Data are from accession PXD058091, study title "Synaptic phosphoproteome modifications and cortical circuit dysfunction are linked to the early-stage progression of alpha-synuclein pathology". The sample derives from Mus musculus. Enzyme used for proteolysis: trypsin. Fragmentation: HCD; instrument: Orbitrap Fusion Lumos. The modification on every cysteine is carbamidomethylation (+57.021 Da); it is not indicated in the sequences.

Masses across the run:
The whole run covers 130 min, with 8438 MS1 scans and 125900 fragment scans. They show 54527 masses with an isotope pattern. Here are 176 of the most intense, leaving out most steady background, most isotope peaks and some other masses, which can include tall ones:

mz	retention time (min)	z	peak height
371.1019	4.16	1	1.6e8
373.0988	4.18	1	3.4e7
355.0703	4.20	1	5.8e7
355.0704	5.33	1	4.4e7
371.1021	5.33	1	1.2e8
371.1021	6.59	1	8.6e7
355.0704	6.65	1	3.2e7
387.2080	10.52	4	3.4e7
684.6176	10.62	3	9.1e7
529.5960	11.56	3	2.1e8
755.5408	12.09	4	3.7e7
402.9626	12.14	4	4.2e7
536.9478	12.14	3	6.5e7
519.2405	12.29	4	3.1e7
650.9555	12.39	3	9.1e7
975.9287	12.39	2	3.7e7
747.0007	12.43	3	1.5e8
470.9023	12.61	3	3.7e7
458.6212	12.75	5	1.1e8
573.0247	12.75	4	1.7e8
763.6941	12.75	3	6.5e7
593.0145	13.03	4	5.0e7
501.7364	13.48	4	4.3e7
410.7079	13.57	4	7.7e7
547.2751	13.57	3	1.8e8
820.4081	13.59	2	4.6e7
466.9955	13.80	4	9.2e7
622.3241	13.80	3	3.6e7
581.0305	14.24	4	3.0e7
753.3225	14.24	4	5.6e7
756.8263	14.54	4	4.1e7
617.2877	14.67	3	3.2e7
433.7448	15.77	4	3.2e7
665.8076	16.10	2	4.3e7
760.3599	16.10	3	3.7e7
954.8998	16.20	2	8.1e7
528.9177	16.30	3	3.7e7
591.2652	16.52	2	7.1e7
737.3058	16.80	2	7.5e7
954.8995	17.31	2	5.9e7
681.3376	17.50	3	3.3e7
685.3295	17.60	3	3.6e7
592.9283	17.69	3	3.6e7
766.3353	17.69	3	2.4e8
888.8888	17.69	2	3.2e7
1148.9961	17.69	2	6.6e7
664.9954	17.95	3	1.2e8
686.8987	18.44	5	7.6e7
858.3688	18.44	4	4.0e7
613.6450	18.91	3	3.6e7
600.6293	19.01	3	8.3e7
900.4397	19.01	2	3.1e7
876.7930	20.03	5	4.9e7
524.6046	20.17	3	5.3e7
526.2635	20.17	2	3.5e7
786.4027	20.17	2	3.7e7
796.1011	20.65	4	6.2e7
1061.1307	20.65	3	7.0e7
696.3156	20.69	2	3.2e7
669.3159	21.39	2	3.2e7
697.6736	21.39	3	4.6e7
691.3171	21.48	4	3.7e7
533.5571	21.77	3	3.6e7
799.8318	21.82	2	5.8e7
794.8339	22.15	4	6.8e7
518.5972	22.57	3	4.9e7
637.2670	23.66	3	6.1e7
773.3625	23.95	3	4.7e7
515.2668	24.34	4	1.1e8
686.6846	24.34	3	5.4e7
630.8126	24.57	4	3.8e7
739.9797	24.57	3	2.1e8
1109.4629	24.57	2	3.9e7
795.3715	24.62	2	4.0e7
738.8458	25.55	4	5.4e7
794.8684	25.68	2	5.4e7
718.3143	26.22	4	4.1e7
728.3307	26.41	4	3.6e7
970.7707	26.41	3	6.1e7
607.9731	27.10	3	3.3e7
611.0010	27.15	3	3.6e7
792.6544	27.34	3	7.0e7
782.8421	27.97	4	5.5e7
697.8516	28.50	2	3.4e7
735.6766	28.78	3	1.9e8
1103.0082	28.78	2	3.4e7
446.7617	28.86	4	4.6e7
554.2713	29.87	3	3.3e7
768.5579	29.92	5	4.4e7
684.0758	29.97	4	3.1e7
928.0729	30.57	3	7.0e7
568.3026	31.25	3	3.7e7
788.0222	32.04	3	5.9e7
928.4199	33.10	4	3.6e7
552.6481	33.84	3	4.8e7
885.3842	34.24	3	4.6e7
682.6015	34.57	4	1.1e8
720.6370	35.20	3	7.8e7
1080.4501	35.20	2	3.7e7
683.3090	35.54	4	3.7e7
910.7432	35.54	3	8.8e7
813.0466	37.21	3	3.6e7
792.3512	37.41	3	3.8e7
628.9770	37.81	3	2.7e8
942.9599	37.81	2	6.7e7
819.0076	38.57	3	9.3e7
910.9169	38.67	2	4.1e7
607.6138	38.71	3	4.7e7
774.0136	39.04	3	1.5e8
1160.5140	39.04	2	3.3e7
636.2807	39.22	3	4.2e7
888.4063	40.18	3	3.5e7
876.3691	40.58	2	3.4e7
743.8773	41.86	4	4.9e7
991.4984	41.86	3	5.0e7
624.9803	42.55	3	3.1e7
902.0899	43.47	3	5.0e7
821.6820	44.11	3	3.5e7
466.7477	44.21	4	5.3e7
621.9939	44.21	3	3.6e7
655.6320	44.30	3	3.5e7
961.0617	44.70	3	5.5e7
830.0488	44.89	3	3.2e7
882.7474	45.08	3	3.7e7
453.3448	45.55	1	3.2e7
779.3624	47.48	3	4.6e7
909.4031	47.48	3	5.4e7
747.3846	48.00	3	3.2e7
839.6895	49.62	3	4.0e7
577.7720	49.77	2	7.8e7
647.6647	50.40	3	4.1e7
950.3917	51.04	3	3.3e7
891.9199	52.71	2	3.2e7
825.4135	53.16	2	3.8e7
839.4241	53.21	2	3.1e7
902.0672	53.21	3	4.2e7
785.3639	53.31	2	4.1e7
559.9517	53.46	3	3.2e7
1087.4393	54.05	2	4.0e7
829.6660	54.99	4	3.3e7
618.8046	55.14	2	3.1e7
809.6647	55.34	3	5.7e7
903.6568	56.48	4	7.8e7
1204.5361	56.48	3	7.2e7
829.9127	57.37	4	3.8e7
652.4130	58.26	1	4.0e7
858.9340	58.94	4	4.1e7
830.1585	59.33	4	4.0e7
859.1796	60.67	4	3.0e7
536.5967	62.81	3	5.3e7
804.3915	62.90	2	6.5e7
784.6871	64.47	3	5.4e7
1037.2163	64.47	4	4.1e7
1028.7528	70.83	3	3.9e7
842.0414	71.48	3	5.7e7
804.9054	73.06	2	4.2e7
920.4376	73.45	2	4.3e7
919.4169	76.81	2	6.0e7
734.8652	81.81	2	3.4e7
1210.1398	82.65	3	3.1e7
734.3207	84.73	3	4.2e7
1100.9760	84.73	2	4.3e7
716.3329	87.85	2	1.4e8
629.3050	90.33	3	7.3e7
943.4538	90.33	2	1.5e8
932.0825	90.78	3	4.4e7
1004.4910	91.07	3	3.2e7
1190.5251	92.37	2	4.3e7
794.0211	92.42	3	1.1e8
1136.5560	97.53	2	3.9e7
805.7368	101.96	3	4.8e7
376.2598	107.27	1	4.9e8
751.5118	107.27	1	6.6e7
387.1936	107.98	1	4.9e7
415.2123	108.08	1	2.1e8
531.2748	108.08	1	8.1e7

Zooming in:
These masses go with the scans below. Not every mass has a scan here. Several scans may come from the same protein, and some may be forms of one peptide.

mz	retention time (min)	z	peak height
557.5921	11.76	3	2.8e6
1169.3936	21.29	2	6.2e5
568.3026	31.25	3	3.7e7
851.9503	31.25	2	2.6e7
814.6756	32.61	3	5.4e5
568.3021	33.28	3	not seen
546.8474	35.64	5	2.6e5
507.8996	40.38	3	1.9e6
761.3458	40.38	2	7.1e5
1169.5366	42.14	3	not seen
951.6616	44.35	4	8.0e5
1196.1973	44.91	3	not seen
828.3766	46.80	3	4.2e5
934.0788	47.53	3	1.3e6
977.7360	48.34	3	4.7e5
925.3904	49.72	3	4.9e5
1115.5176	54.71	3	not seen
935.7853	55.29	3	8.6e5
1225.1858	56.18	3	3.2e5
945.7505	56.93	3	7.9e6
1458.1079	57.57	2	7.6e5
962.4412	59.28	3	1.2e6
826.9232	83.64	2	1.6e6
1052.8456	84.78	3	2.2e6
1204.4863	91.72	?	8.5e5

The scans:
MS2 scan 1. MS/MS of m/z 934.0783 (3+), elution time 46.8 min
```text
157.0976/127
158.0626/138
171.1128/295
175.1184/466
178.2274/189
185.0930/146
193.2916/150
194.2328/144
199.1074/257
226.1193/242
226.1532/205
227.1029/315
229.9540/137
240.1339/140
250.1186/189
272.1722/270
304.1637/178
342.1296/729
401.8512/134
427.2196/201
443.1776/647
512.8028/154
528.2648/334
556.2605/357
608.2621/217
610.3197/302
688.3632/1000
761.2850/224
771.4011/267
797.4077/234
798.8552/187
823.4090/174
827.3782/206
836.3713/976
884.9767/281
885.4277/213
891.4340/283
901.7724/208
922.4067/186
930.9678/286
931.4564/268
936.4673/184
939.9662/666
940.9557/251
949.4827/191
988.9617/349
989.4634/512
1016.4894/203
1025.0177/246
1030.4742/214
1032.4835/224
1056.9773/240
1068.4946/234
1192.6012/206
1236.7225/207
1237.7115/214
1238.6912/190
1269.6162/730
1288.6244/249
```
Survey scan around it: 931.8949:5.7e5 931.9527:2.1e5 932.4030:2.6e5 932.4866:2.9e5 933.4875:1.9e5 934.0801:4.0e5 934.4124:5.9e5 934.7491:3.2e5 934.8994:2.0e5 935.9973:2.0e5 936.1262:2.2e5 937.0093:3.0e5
Possible sequences:
#1 TPEDIST(ph)PPEGTKPCLQT(ph)PVTSER [highly likely, 95%]
Labelled peaks:
ion	m/z
a(2)	171.1128
y(1)	175.1184
b(2)	199.1074
y(2)	304.1637
int(PED)	342.1296
b(4)	443.1776
a(5)	528.2648
b(5)	556.2605
int(PPEGTK)	610.3197
y(6)	688.3632
y(7)-H3PO4	771.4011
y(14)^2	827.3782
y(17)-H3PO4^2	939.9662
y(17)^2	988.9617
y(17)^2 isotope	989.4634
y(18)-H3PO4^2	1030.4742
y(11)-H3PO4	1269.6162

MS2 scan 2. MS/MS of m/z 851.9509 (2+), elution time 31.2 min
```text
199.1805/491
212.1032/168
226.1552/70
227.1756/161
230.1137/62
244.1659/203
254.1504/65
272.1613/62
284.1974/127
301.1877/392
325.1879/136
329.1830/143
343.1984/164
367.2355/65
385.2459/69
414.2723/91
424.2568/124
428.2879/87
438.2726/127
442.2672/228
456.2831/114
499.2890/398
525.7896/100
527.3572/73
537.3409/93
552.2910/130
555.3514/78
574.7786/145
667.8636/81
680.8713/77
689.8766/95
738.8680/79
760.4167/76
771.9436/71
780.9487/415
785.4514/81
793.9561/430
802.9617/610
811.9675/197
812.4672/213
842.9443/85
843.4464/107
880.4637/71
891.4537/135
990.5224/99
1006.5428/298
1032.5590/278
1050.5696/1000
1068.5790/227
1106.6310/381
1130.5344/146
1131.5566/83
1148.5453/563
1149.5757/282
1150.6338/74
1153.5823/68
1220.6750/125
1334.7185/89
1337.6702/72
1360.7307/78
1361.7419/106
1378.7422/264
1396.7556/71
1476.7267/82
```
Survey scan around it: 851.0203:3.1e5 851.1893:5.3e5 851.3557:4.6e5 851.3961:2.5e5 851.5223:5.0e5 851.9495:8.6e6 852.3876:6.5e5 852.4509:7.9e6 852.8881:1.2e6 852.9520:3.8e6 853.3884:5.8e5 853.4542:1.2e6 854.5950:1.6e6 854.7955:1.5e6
Possible sequences:
#1 LIGTAVPQRTS(ph)PTGPK [highly likely, 90%]
#2 LIGTAVPQRT(ph)SPTGPK [less likely, 10%]
Labelled peaks, assuming the first:
ion	m/z
a(2)	199.1805
int(GTA-H2O)	212.1032
y(2)-H2O	226.1552
b(2)	227.1756
int(GTA)	230.1137
y(2)	244.1659
int(IGT-H2O)	254.1504
int(IGT)	272.1613
b(3)	284.1974
y(3)	301.1877
int(VPQ)	325.1879
int(GTAV)	329.1830
int(IGTA)	343.1984
b(4)-H2O	367.2355
b(4)	385.2459
a(5)	428.2879
b(5)-H2O	438.2726
b(5)	456.2831
y(5)	499.2890
y(10)-H3PO4^2	525.7896
a(6)	527.3572
b(6)-H2O	537.3409
b(6)	555.3514
y(10)^2	574.7786
y(14)-H3PO4^2	689.8766
y(14)^2	738.8680
p-H3PO4^2	802.9617
p-H2O^2	842.9443
p-H2O^2 isotope	843.4464
y(10)-H3PO4	1050.5696
b(11)-H3PO4	1106.6310
y(10)-H2O	1130.5344
y(10)	1148.5453
y(12)-H3PO4	1220.6750
y(14)-H3PO4	1378.7422
y(14)	1476.7267

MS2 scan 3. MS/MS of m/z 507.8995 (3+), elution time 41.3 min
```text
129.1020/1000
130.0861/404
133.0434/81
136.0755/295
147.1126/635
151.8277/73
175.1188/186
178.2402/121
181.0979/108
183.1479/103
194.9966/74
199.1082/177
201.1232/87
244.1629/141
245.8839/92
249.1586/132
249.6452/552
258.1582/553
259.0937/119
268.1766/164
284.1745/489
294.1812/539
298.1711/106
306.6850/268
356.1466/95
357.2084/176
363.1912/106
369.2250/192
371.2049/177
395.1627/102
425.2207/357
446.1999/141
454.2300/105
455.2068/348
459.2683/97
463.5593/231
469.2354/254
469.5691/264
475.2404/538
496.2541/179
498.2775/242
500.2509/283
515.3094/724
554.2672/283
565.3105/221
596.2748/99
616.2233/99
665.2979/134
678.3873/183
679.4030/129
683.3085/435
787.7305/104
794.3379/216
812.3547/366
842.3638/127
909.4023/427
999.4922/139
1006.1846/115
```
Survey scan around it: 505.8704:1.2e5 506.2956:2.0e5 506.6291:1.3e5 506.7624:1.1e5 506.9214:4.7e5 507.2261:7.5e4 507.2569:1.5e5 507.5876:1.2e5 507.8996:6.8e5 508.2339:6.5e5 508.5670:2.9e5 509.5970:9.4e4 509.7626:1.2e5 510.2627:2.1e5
Possible sequences:
#1 KRFT(ph)PEEEMFK [almost certain, 99%]
Labelled peaks:
ion	m/z
y(1)-H2O	129.1020
y(1)-NH3	130.0861
y(1)	147.1126
b(4)-H3PO4^2	258.1582
int(EE)	259.0937
b(2)-NH3	268.1766
y(2)	294.1812
b(5)-H3PO4^2	306.6850
int(PEE)	356.1466
b(6)-H3PO4^2	371.2049
y(3)	425.2207
y(7)-H2O^2	446.1999
y(7)^2	455.2068
p-H3PO4^3	475.2404
b(8)-H3PO4^2	500.2509
b(4)-H3PO4	515.3094
y(4)	554.2672
y(5)-H2O	665.2979
y(5)	683.3085
y(6)-H2O	794.3379
y(6)	812.3547
y(7)	909.4023
b(8)-H3PO4	999.4922

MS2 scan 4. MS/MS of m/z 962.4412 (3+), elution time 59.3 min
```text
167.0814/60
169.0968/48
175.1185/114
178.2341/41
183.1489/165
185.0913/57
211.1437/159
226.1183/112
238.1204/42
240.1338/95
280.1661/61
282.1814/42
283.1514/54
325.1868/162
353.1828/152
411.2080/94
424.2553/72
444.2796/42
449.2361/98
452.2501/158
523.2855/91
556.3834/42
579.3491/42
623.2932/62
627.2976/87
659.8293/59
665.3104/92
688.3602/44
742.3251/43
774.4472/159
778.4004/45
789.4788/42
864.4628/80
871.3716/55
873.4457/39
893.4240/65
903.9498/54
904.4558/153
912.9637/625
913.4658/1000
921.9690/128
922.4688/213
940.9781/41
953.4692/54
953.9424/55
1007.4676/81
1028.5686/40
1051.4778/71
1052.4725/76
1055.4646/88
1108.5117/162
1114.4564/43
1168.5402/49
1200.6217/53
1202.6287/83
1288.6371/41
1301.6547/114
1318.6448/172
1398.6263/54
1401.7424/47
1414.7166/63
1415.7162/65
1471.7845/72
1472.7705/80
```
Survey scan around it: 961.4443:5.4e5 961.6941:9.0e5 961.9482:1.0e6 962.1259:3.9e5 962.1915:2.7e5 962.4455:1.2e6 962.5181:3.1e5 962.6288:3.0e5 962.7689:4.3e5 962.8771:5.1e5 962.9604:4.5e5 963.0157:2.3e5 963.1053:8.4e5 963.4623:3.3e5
Possible sequences:
#1 VGT(ph)PTDIHS(ph)EKELPITNDITDSSQK [about even, 50%]
#2 VGT(ph)PT(ph)DIHSEKELPITNDITDSSQK [less likely, 35%]
#3 VGTPT(ph)DIHS(ph)EKELPITNDITDSSQK [less likely, 5%]
Labelled peaks, assuming the first:
ion	m/z
b(3)-H3PO4	240.1338
y(4)	449.2361
y(12)^2	659.8293
y(6)	665.3104
y(7)	778.4004
y(8)	893.4240
y(9)	1007.4676
y(10)	1108.5117
y(12)	1318.6448
y(13)-NH3	1414.7166
y(13)-NH3 isotope	1415.7162

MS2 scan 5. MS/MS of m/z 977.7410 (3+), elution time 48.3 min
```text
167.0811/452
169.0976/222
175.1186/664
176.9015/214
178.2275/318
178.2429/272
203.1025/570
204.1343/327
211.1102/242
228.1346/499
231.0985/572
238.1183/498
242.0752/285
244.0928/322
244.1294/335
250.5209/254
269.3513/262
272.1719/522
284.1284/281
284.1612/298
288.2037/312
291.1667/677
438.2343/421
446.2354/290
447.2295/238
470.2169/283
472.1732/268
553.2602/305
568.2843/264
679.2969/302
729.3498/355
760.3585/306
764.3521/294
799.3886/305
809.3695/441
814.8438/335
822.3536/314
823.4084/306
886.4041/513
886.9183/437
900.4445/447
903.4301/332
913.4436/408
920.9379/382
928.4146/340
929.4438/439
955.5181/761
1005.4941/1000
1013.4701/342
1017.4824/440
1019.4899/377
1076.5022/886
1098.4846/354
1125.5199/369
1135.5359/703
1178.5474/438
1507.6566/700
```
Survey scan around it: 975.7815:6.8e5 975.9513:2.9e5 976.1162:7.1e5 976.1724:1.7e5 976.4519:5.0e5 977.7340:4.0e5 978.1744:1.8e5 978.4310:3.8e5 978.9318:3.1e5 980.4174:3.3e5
Possible sequences:
#1 TEGDS(ph)PAAALS(ph)PQM(ox)HQEPVQQDFSGK [highly likely, 90%]
Labelled peaks:
ion	m/z
a(2)	203.1025
y(2)	204.1343
y(4)-NH3^2	211.1102
b(2)	231.0985
y(3)	291.1667
y(4)	438.2343
b(5)-H3PO4	472.1732
y(5)	553.2602
y(7)	809.3695
y(15)^2	886.4041
y(9)	1005.4941

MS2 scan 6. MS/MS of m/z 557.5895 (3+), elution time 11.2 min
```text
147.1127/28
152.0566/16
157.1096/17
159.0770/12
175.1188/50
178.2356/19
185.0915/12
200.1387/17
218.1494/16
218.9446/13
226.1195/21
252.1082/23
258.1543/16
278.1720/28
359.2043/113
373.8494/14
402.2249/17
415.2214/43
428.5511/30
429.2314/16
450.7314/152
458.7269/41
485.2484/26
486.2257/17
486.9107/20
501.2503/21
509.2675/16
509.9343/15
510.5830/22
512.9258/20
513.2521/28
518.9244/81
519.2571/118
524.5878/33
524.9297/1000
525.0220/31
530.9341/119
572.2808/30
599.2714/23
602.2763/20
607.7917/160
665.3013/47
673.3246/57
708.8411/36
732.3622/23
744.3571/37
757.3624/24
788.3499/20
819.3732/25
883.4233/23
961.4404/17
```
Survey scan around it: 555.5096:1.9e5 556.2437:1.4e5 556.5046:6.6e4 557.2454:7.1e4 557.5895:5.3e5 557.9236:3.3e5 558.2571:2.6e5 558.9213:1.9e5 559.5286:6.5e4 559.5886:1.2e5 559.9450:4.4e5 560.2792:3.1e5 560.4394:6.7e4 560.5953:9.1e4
Possible sequences:
#1 RRLETEDTSGS(ph)PSR [highly likely, 95%]
#2 RRLETEDTS(ph)GSPSR [less likely, 5%]
Labelled peaks, assuming the first:
ion	m/z
b(2)^2	157.1096
y(1)	175.1188
int(PS)	185.0915
b(4)^2	278.1720
y(3)	359.2043
b(7)^2	450.7314
y(5)-H3PO4	485.2484
b(8)^2	501.2503
p-H3PO4^3	524.9297
y(6)-H3PO4	572.2808
b(11)-H3PO4^2	607.7917
y(7)-H3PO4	673.3246
y(13)-H3PO4^2	708.8411
y(8)-H3PO4	788.3499
b(7)-NH3	883.4233

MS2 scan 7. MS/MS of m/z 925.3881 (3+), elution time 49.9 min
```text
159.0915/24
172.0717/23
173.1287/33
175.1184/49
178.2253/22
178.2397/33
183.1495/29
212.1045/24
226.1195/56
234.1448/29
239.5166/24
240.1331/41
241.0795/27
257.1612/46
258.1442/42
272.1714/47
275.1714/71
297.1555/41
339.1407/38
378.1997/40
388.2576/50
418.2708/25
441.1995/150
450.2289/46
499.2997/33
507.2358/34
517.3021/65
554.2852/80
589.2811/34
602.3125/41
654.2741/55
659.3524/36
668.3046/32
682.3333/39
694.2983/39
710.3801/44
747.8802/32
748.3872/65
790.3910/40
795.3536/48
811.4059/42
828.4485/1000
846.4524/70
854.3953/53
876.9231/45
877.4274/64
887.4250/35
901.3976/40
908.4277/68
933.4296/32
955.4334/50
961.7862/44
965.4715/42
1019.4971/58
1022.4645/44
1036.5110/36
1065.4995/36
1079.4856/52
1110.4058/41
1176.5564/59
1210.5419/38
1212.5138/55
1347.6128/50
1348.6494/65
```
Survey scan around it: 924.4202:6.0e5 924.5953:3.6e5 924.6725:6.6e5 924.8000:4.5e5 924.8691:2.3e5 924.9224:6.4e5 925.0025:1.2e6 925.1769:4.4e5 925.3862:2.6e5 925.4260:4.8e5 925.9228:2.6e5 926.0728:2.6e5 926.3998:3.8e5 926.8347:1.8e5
Possible sequences:
#1 S(ph)LSCHSVGSMDSVGGGPGGGLTEDSSTR [about even, 40%]
#2 SLSCHS(ph)VGSMDSVGGGPGGGLTEDSSTR [less likely, 15%]
#3 SLSCHSVGSMDS(ph)VGGGPGGGLTEDSSTR [less likely, 15%]
#4 SLS(ph)CHSVGSMDSVGGGPGGGLTEDSSTR [less likely, 10%]
Labelled peaks, assuming the first:
ion	m/z
y(1)	175.1184
y(6)-NH3^2	339.1407
y(4)	450.2289
b(6)-H3PO4	654.2741
y(6)	694.2983
y(7)	795.3536
y(8)	908.4277
y(9)	965.4715
y(10)	1022.4645
y(11)	1079.4856
y(12)	1176.5564
y(15)	1347.6128

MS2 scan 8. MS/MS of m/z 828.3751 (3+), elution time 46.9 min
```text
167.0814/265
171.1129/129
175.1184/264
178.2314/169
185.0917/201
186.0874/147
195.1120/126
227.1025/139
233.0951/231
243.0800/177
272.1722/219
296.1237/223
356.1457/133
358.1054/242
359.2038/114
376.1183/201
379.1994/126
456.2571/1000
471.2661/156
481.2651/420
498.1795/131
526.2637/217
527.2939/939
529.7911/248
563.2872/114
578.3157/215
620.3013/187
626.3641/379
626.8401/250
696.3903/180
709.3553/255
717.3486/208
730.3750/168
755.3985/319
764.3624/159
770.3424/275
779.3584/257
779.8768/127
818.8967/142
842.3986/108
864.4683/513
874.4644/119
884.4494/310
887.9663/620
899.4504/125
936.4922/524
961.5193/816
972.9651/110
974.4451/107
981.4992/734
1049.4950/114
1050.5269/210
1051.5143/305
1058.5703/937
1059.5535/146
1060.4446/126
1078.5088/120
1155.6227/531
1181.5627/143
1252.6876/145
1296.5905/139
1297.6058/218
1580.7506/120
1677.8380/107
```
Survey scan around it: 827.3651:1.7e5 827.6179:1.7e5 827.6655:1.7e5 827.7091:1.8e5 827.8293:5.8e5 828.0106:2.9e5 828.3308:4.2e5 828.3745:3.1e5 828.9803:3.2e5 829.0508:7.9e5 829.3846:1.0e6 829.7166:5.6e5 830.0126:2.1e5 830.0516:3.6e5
Possible sequences:
#1 RSPNTQLSVS(ph)FDESCAPAPSPR [less likely, 25%]
#2 RSPNTQLSVSFDES(ph)CAPAPSPR [less likely, 15%]
#3 RS(ph)PNTQLSVSFDESCAPAPSPR [less likely, 10%]
#4 RSPNTQLS(ph)VSFDESCAPAPSPR [less likely, 10%]
Labelled peaks, assuming the first:
ion	m/z
y(1)	175.1184
y(2)	272.1722
y(3)	359.2038
y(4)	456.2571
y(5)	527.2939
b(11)	1297.6058

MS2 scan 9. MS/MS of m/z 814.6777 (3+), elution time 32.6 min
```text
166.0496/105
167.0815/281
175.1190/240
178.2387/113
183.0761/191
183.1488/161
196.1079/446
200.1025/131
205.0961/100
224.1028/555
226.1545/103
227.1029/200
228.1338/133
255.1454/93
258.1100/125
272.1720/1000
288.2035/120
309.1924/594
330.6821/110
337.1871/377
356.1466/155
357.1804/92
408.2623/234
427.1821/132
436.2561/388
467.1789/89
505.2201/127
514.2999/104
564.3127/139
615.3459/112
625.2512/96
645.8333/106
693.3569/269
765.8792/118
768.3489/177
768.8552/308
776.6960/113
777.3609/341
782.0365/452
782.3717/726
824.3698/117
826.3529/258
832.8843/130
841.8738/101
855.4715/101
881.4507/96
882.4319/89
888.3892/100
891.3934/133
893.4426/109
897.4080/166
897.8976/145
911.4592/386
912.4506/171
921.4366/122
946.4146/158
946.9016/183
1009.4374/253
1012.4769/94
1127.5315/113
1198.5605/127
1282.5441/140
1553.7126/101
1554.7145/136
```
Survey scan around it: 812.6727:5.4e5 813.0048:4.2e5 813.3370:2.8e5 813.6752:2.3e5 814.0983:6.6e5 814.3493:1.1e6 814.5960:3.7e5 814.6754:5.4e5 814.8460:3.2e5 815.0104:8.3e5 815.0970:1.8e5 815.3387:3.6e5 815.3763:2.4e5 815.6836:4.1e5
Possible sequences:
#1 GS(ph)PIVQEPEEASEPKEESS(ph)PR [more likely than not, 80%]
#2 GS(ph)PIVQEPEEASEPKEES(ph)SPR [less likely, 20%]
Labelled peaks, assuming the first:
ion	m/z
y(1)	175.1190
b(3)-H3PO4	224.1028
y(2)-NH3	255.1454
y(2)	272.1720
b(4)-H3PO4	337.1871
int(EPE)	356.1466
int(VQE)	357.1804
int(PEEA)	427.1821
b(5)-H3PO4	436.2561
y(8)^2	505.2201
b(6)-H3PO4	564.3127
b(7)-H3PO4	693.3569
y(14)-H3PO4^2	777.3609
y(14)^2	826.3529
y(15)-H3PO4^2	841.8738
b(8)	888.3892
y(8)-H3PO4	911.4592
y(8)	1009.4374
y(10)-H3PO4	1127.5315
y(11)-H3PO4	1198.5605
y(14)-H3PO4	1553.7126
y(14)-H3PO4 isotope	1554.7145

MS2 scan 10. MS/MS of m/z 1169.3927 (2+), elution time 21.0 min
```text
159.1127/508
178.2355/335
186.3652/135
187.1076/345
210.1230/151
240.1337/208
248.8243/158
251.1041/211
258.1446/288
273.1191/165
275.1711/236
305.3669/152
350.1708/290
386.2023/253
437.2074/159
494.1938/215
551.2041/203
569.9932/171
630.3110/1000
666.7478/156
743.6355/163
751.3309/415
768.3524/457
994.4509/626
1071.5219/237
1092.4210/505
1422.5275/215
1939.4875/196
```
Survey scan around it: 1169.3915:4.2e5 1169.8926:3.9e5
Possible sequences:
#1 SVYSGQDDES(ph)PES(ph)S(ph)PEEQK [more likely than not, 80%]
Labelled peaks:
ion	m/z
a(2)	159.1127
b(2)	187.1076
int(YS)	251.1041
y(2)-NH3	258.1446
int(SGQ)	273.1191
y(2)	275.1711
b(3)	350.1708
y(3)-H2O	386.2023
b(4)	437.2074
y(5)	630.3110
y(9)-H3PO4	1092.4210

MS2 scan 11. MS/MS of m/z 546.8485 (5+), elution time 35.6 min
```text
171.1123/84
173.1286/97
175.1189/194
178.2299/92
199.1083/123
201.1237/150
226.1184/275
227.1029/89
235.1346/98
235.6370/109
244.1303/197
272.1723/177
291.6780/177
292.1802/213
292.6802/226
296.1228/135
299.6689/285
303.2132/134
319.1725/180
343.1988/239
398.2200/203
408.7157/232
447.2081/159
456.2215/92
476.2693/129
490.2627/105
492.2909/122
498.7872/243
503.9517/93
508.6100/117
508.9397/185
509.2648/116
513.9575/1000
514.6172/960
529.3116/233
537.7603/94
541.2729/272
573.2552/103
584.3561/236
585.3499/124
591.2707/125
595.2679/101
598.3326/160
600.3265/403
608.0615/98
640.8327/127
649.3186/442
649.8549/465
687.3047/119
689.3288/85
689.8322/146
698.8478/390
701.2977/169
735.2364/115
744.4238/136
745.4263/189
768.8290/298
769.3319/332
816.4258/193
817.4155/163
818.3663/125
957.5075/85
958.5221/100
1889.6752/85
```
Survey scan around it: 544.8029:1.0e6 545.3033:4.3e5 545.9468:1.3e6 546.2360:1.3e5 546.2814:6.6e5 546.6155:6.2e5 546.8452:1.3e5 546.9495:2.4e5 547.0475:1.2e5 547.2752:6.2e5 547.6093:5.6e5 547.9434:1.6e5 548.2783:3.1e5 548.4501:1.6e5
Possible sequences:
#1 LLKEGEEPTVYS(ph)DDEEPKDETAR [highly likely, 85%]
Labelled peaks:
ion	m/z
y(1)	175.1189
y(7)^2	408.7157
b(9)-H2O^2	490.2627
y(9)^2	537.7603
y(5)-H2O	573.2552
y(5)	591.2707
y(10)^2	595.2679
y(12)-H3PO4^2	687.3047
y(13)-H3PO4^2	768.8290
y(13)-H3PO4^2 isotope	769.3319
y(7)	816.4258
y(14)-H3PO4^2	818.3663

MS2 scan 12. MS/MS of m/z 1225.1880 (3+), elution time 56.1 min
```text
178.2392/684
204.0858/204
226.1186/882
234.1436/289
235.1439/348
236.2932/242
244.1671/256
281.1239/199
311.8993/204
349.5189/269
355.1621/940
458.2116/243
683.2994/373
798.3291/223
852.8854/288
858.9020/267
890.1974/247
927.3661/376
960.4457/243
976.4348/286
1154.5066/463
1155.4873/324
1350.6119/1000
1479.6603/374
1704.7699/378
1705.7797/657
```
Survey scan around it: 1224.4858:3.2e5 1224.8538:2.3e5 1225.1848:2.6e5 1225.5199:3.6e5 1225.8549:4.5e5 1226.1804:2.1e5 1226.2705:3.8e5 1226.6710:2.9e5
Possible sequences:
#1 YVS(ph)SDGTEKEEVTM(ox)QGMPQEPVNIEDGDNYSK at M+1 [less likely, 30%]
#2 YVSS(ph)DGTEKEEVTM(ox)QGMPQEPVNIEDGDNYSK at M+1 [less likely, 30%]
#3 YVSSDGT(ph)EKEEVTM(ox)QGMPQEPVNIEDGDNYSK at M+1 [less likely, 10%]
#4 YVSSDGTEKEEVT(ph)M(ox)QGMPQEPVNIEDGDNYSK at M+1 [less likely, 10%]
Labelled peaks, assuming the first:
ion	m/z
int(PQ)	226.1186
y(2)	234.1436
a(2)	235.1439
int(PQE)	355.1621
y(6)	683.2994
y(7)	798.3291
y(15)^2	852.8854
y(8)	927.3661
y(10)	1154.5066
y(12)	1350.6119
y(13)	1479.6603
y(15)	1704.7699
y(15) isotope	1705.7797

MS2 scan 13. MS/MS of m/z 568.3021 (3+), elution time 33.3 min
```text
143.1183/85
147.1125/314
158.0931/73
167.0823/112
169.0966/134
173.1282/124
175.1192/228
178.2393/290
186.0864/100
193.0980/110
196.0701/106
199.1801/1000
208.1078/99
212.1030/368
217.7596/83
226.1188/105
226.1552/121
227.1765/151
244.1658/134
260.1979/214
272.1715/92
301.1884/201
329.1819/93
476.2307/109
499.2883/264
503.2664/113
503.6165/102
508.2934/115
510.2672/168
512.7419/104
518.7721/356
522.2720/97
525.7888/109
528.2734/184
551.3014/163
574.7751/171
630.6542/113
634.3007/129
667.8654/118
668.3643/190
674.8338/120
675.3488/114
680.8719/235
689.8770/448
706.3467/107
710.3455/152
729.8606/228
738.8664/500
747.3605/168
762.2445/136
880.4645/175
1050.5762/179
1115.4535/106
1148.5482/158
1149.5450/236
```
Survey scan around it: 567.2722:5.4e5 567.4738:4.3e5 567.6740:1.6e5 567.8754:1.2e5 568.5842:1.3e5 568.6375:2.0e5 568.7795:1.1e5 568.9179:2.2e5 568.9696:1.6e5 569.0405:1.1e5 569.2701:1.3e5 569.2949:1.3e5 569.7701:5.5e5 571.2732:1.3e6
The same neutral mass as scan 2, in a different charge state, but 2 min later. Shared peaks include scan 2's b(2), y(2), y(3), y(5), y(10), y(10)^2 and y(14)^2.
Possible sequences:
#1 LIGTAVPQRTS(ph)PTGPK [more likely than not, 80%]
#2 LIGTAVPQRT(ph)SPTGPK [less likely, 10%]
Labelled peaks, assuming the first:
ion	m/z
y(1)	147.1125
a(2)	199.1801
int(PQ)	226.1188
y(2)-H2O	226.1552
b(2)	227.1765
y(2)	244.1658
y(3)	301.1884
int(GTAV)	329.1819
y(5)	499.2883
y(10)-H3PO4^2	525.7888
y(10)^2	574.7751
y(14)-H3PO4^2	689.8770
y(13)^2	710.3455
y(14)-H2O^2	729.8606
y(14)^2	738.8664
y(10)-H3PO4	1050.5762
y(10)	1148.5482

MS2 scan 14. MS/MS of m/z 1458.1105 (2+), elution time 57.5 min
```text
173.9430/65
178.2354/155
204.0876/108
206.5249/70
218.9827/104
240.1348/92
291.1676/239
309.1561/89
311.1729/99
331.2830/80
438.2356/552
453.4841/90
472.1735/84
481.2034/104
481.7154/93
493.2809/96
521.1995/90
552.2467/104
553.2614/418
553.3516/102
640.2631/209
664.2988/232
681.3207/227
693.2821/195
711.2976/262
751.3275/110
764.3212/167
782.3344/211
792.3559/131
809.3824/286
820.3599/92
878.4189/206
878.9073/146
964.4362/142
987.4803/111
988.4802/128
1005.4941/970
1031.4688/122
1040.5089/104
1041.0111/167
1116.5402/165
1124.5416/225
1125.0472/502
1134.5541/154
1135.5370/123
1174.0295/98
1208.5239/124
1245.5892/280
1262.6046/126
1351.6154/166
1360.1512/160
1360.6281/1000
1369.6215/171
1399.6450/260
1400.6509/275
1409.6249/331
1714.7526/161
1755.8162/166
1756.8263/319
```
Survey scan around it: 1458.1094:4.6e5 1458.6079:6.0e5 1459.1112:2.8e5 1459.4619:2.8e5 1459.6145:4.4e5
Relative to scan 5, the neutral mass is about 15.99 Da lighter. Shared peaks include that scan's y(3), y(4), y(5), y(7) and y(9). Moved by the same mass, divided by the ion's charge: that scan's y(15)^2 to 878.4189.
Possible sequences:
#1 TEGDS(ph)PAAALS(ph)PQMHQEPVQQDFSGK [more likely than not, 80%]
#2 T(ph)EGDSPAAALS(ph)PQMHQEPVQQDFSGK [less likely, 15%]
Labelled peaks, assuming the first:
ion	m/z
int(PAA)	240.1348
y(3)	291.1676
int(PAAA)	311.1729
y(4)	438.2356
b(5)-H3PO4	472.1735
y(5)	553.2614
b(7)-H3PO4	640.2631
y(6)-NH3	664.2988
y(6)	681.3207
b(8)-H3PO4	711.2976
b(9)-H3PO4	782.3344
y(7)-NH3	792.3559
y(7)	809.3824
y(15)^2	878.4189
y(9)-H2O	987.4803
y(9)-NH3	988.4802
y(9)	1005.4941
y(19)-H3PO4^2	1040.5089
y(19)-H3PO4^2 isotope	1041.0111
y(10)-H2O	1116.5402
y(21)-H3PO4^2	1124.5416
y(21)-H3PO4^2 isotope	1125.0472
y(10)	1134.5541
y(11)-NH3	1245.5892
y(11)	1262.6046
y(12)	1399.6450
y(12) isotope	1400.6509
y(15)	1755.8162
y(15) isotope	1756.8263

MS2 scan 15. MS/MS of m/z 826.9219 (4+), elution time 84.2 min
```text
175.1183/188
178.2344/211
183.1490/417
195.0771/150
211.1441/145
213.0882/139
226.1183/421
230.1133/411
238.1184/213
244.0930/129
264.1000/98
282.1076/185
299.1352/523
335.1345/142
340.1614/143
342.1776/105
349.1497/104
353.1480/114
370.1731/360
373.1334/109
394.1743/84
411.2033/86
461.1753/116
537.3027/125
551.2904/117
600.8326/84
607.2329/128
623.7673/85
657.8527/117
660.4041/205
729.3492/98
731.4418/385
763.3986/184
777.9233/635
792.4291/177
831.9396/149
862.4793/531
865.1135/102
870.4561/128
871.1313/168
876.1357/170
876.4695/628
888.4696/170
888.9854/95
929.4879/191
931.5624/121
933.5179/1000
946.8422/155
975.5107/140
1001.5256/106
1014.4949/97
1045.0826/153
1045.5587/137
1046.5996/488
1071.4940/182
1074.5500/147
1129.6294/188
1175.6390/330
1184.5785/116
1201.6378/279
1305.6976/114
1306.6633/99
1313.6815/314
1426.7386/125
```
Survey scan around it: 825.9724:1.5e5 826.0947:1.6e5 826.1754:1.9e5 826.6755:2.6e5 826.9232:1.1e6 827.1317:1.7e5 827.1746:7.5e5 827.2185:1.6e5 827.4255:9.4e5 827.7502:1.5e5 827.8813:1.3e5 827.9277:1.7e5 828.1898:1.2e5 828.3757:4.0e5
Possible sequences: not identified

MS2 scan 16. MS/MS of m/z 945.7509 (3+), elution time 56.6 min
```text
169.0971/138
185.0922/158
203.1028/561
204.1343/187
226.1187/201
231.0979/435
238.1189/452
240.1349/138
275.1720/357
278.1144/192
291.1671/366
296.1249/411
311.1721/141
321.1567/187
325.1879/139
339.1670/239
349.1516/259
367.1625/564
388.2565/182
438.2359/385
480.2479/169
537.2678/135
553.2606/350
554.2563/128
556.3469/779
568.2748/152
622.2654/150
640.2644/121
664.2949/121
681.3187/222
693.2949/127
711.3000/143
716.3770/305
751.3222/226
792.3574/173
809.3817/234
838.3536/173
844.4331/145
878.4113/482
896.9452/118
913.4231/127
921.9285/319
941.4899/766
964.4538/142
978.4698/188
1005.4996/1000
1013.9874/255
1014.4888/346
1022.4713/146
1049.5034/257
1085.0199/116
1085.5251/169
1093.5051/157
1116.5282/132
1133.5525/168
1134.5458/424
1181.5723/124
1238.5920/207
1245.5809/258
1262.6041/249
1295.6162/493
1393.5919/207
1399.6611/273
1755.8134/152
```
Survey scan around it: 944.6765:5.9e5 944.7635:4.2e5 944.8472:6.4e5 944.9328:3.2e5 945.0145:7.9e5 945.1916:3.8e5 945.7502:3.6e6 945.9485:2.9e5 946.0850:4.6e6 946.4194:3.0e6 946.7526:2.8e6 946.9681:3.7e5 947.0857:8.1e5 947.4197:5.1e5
Relative to scan 5, the neutral mass is about 95.97 Da lighter. Recurring here: that scan's b(2), y(2), y(3), y(4), y(5), y(7) and y(9).
Possible sequences:
#1 TEGDS(ph)PAAALSPQMHQEPVQQDFSGK [almost certain, 99%]
Labelled peaks:
ion	m/z
int(PA)	169.0971
int(SP)	185.0922
a(2)	203.1028
y(2)	204.1343
int(PQ)	226.1187
b(2)	231.0979
int(PAA)	240.1349
y(3)	291.1671
int(PAAA)	311.1721
int(PVQ)	325.1879
y(4)	438.2359
y(5)	553.2606
int(PVQQD)	568.2748
b(7)-H3PO4	640.2644
y(6)-NH3	664.2949
y(6)	681.3187
b(8)-H3PO4	711.3000
int(PQMHQE)	751.3222
y(7)-NH3	792.3574
y(7)	809.3817
y(15)^2	878.4113
y(16)^2	921.9285
y(17)^2	978.4698
y(9)	1005.4996
y(18)^2	1013.9874
y(18)^2 isotope	1014.4888
y(19)^2	1049.5034
y(20)^2	1085.0199
y(20)^2 isotope	1085.5251
y(10)-H2O	1116.5282
y(21)^2	1133.5525
y(10)	1134.5458
y(11)-NH3	1245.5809
y(11)	1262.6041
y(12)	1399.6611
y(15)	1755.8134

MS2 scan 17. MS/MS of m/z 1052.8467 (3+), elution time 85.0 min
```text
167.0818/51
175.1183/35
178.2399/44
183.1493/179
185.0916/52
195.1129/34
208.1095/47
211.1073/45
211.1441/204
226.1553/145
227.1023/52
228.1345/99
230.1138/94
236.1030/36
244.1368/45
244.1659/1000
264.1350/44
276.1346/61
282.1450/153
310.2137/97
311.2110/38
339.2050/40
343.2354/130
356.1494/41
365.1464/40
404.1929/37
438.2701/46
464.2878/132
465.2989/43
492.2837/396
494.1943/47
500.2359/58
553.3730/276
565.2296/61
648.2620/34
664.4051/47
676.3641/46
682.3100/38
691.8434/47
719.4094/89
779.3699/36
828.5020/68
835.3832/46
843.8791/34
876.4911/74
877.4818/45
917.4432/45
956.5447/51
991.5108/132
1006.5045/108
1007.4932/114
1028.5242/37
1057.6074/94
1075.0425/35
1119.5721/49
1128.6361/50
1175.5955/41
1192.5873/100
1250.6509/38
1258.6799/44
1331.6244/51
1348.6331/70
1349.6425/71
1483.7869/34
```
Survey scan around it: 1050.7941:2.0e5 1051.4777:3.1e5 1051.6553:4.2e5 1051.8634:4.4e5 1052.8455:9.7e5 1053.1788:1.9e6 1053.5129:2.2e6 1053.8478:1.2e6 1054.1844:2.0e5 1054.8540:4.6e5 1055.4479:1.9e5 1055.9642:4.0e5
Possible sequences:
#1 VQPPSPLPSSIDSNSS(ph)PEEATQFQPIVPK [about even, 50%]
#2 VQPPSPLPSSIDSNS(ph)SPEEATQFQPIVPK [less likely, 15%]
#3 VQPPSPLPS(ph)SIDSNSSPEEATQFQPIVPK [less likely, 5%]
#4 VQPPSPLPSSIDS(ph)NSSPEEATQFQPIVPK [less likely, 5%]
Labelled peaks, assuming the first:
ion	m/z
b(2)-NH3	211.1073
y(2)-H2O	226.1553
b(2)	228.1345
y(2)	244.1659
int(PPS-H2O)	264.1350
int(PPS)	282.1450
int(PIV)	310.2137
int(QPI)	339.2050
y(3)	343.2354
int(QFQ)	404.1929
int(QPIV)	438.2701
int(PPSPL)	492.2837
int(PSSID)	500.2359
y(5)	553.3730
y(6)-NH3	664.4051
b(7)	719.4094
y(7)	828.5020
y(9)	1057.6074
y(10)	1128.6361
y(13)	1483.7869

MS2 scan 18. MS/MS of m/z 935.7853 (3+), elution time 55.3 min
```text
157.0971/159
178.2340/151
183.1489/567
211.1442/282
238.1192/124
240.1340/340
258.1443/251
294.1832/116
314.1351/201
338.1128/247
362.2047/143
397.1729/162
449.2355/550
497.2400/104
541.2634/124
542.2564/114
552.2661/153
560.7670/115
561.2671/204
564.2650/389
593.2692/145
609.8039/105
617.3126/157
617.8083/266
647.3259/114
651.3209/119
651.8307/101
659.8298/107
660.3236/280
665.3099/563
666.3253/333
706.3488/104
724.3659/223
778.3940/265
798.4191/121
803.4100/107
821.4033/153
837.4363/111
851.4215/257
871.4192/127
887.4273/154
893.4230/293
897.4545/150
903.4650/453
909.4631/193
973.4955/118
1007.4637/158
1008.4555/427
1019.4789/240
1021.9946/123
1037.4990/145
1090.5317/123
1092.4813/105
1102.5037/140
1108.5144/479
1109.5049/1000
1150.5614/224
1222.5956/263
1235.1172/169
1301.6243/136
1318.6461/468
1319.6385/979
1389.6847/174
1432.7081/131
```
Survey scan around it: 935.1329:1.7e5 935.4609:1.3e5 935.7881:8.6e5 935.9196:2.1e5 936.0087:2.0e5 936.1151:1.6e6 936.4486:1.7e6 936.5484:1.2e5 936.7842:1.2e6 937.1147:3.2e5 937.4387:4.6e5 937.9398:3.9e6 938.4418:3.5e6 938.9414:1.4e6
Possible sequences:
#1 VGT(ph)PTDIHSEKELPITNDITDSSQK [highly likely, 85%]
Labelled peaks:
ion	m/z
b(2)	157.0971
b(3)-H3PO4	240.1340
y(2)-NH3	258.1443
int(PTD)	314.1351
b(3)	338.1128
y(3)	362.2047
y(4)	449.2355
int(PITND)	541.2634
y(5)	564.2650
y(12)-NH3^2	651.3209
y(12)^2	659.8298
y(6)	665.3099
y(7)	778.3940
b(8)-H3PO4	803.4100
y(8)	893.4230
y(16)^2	909.4631
y(9)	1007.4637
b(10)-H3PO4	1019.4789
y(10)	1108.5144
y(12)-NH3	1301.6243
y(12)	1318.6461
b(13)-H3PO4	1389.6847

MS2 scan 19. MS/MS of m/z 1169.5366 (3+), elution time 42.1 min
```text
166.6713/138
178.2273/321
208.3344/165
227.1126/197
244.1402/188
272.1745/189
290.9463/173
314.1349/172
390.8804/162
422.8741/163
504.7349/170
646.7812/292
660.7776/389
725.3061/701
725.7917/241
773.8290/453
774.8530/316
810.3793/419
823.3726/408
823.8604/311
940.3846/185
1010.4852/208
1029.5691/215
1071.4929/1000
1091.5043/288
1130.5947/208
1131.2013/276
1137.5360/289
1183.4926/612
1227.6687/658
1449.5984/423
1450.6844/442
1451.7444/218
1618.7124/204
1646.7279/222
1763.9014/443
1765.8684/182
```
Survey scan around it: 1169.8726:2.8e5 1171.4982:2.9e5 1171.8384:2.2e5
Possible sequences:
#1 SRPPEQDGSGGDHEPVPSEPGS(ph)PTTTVAATAAAPR [more likely than not, 70%]
#2 SRPPEQDGSGGDHEPVPS(ph)EPGSPTTTVAATAAAPR [less likely, 20%]
Labelled peaks, assuming the first:
ion	m/z
b(2)-NH3	227.1126
b(2)	244.1402
y(2)	272.1745
int(PSE)	314.1349
b(13)^2	660.7776
b(14)^2	725.3061
b(15)^2	773.8290
b(7)	810.3793
b(16)^2	823.3726
y(11)	1029.5691
y(12)	1130.5947
b(12)	1183.4926
y(13)	1227.6687
b(14)	1449.5984
y(19)-H3PO4	1763.9014

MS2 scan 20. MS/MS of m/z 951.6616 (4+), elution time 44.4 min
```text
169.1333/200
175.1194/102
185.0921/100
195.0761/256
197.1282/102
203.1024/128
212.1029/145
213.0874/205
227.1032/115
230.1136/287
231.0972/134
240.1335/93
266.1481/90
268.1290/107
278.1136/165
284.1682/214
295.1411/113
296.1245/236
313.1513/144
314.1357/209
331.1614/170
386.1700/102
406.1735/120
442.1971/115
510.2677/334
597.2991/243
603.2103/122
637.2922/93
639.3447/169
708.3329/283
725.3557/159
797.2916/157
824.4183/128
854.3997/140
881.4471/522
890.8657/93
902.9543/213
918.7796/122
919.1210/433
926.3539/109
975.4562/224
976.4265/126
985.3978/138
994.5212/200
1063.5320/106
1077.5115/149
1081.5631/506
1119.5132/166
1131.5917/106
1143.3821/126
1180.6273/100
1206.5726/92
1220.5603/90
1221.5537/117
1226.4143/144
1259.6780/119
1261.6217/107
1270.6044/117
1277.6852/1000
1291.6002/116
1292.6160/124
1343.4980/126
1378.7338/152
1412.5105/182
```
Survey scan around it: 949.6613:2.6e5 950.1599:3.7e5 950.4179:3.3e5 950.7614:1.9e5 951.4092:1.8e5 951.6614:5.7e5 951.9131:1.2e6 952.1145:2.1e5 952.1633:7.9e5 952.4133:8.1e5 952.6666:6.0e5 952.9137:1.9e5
Possible sequences:
#1 ETTQPETCDGHGCETVS(ph)PSNSATPVSLGVQSPEHK [about even, 50%]
#2 ETTQPETCDGHGCETVSPS(ph)NSATPVSLGVQSPEHK [less likely, 10%]
#3 ETTQPETCDGHGCET(ph)VSPSNSATPVSLGVQSPEHK [less likely, 10%]
#4 ETTQPET(ph)CDGHGCETVSPSNSATPVSLGVQSPEHK [less likely, 5%]
Labelled peaks, assuming the first:
ion	m/z
int(PV-CO)	169.1333
int(PS)	185.0921
int(PV)	197.1282
a(2)	203.1024
int(TQ-H2O)	212.1029
b(2)-H2O	213.0874
int(PE)	227.1032
int(TQ)	230.1136
b(2)	231.0972
y(2)	284.1682
int(QSP-H2O)	295.1411
int(QSP)	313.1513
b(3)-H2O	314.1357
int(TTQ)	331.1614
b(4)-H2O	442.1971
y(4)	510.2677
y(5)	597.2991
int(PETCD)	603.2103
y(12)^2	639.3447
y(6)-NH3	708.3329
y(6)	725.3557
y(7)	824.4183
y(8)	881.4471
y(9)	994.5212
y(10)	1081.5631
y(11)	1180.6273
y(12)-H2O	1259.6780
y(12)	1277.6852
y(13)	1378.7338

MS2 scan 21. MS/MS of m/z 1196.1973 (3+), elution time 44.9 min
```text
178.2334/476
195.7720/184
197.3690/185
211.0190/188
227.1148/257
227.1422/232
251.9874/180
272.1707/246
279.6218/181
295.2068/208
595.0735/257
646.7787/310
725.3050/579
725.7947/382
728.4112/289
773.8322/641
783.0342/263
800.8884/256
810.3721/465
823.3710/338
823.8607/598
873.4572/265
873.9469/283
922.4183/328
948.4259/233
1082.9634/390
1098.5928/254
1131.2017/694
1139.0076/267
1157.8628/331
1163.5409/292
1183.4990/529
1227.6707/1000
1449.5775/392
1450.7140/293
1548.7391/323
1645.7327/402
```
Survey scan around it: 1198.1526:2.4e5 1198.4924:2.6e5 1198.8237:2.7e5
Possible sequences:
#1 SRPPEQDGSGGDHEPVPS(ph)EPGS(ph)PTTTVAATAAAPR [highly likely, 85%]
Labelled peaks:
ion	m/z
b(2)-NH3	227.1148
y(2)	272.1707
b(14)^2	725.3050
y(8)	728.4112
b(15)^2	773.8322
b(7)	810.3721
b(16)^2	823.3710
y(19)-H3PO4^2	922.4183
p-H3PO4^3	1163.5409
b(12)	1183.4990
y(13)	1227.6707
b(14)	1449.5775
y(16)	1548.7391
b(16)	1645.7327

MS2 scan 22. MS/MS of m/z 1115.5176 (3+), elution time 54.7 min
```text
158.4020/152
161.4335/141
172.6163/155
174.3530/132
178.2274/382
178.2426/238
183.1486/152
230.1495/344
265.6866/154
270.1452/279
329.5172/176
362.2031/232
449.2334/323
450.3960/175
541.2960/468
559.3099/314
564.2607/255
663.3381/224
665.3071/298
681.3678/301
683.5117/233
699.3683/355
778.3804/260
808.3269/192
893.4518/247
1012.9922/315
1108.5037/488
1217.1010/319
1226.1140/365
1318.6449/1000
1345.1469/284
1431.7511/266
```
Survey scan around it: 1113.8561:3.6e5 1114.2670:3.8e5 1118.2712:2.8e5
Relative to scan 18, this peptide measures about 539.20 Da heavier. Shared peaks include that scan's y(3), y(4), y(5), y(6), y(7), y(10) and y(12).
Possible sequences:
#1 ETTKVGT(ph)PTDIHS(ph)EKELPITNDITDSSQK [about even, 55%]
#2 ETTKVGT(ph)PT(ph)DIHSEKELPITNDITDSSQK [less likely, 20%]
#3 ETTKVGTPT(ph)DIHS(ph)EKELPITNDITDSSQK [less likely, 10%]
Labelled peaks, assuming the first:
ion	m/z
int(TK)	230.1495
y(3)	362.2031
y(4)	449.2334
b(5)-H2O	541.2960
b(5)	559.3099
y(5)	564.2607
y(6)	665.3071
b(7)-H3PO4	699.3683
y(7)	778.3804
y(10)	1108.5037
y(12)	1318.6449

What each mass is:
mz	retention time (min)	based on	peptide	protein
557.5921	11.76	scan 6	RRLETEDTSGS(ph)PSR (site uncertain)	Lmnb2
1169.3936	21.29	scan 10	SVYSGQDDES(ph)PES(ph)S(ph)PEEQK (uncertain)	Ank2, if the peptide is right
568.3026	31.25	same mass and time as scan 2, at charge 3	LIGTAVPQRTS(ph)PTGPK (site uncertain)	Mapre3
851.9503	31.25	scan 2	LIGTAVPQRTS(ph)PTGPK (site uncertain)	Mapre3
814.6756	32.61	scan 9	GS(ph)PIVQEPEEASEPKEESS(ph)PR (site uncertain)	Ank2
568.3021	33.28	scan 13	LIGTAVPQRTS(ph)PTGPK (site uncertain)	Mapre3
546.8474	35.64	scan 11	LLKEGEEPTVYS(ph)DDEEPKDETAR	Pgrmc1
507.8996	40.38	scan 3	KRFT(ph)PEEEMFK	Ank2
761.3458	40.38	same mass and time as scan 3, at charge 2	KRFT(ph)PEEEMFK	Ank2
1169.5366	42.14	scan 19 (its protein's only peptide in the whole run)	SRPPEQDGSGGDHEPVPSEPGS(ph)PTTTVAATAAAPR (site uncertain)	Fam8a1 (rests on one peptide)
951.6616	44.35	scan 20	ETTQPETCDGHGCETVS(ph)PSNSATPVSLGVQSPEHK (uncertain)	Ank2, if the peptide is right
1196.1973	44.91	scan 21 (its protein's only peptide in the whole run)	SRPPEQDGSGGDHEPVPS(ph)EPGS(ph)PTTTVAATAAAPR	Fam8a1 (rests on one peptide)
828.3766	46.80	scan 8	RSPNTQLSVS(ph)FDESCAPAPSPR (only a guess)	Nyap1, if the peptide is right
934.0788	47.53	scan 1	TPEDIST(ph)PPEGTKPCLQT(ph)PVTSER	Ank2
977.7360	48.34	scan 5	TEGDS(ph)PAAALS(ph)PQM(ox)HQEPVQQDFSGK	Ank2
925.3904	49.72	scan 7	S(ph)LSCHSVGSMDSVGGGPGGGLTEDSSTR (only a guess)	Nyap1, if the peptide is right
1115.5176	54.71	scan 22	ETTKVGT(ph)PTDIHS(ph)EKELPITNDITDSSQK (uncertain)	Ank2, if the peptide is right
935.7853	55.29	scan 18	VGT(ph)PTDIHSEKELPITNDITDSSQK	Ank2
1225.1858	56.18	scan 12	YVS(ph)SDGTEKEEVTM(ox)QGMPQEPVNIEDGDNYSK at M+1 (site uncertain)	Ank2
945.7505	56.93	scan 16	TEGDS(ph)PAAALSPQMHQEPVQQDFSGK	Ank2
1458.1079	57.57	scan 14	TEGDS(ph)PAAALS(ph)PQMHQEPVQQDFSGK (site uncertain)	Ank2
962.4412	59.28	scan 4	VGT(ph)PTDIHS(ph)EKELPITNDITDSSQK (site uncertain)	Ank2
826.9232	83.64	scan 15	not assigned	-
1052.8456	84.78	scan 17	VQPPSPLPSSIDSNSS(ph)PEEATQFQPIVPK (uncertain)	Ank2, if the peptide is right
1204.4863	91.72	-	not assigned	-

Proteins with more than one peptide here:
- Scans 1, 3, 4, 5, 9, 12, 14, 16 and 18: 6 peptides of Ankyrin-2 (Ank2, Q8C8R3). These scans cover residues 2230-2254, 2539-2549, 3682-3707, 3739-3783 and 3848-3879 of its 3898 residues. Scans 10, 17, 20 and 22 may belong here too.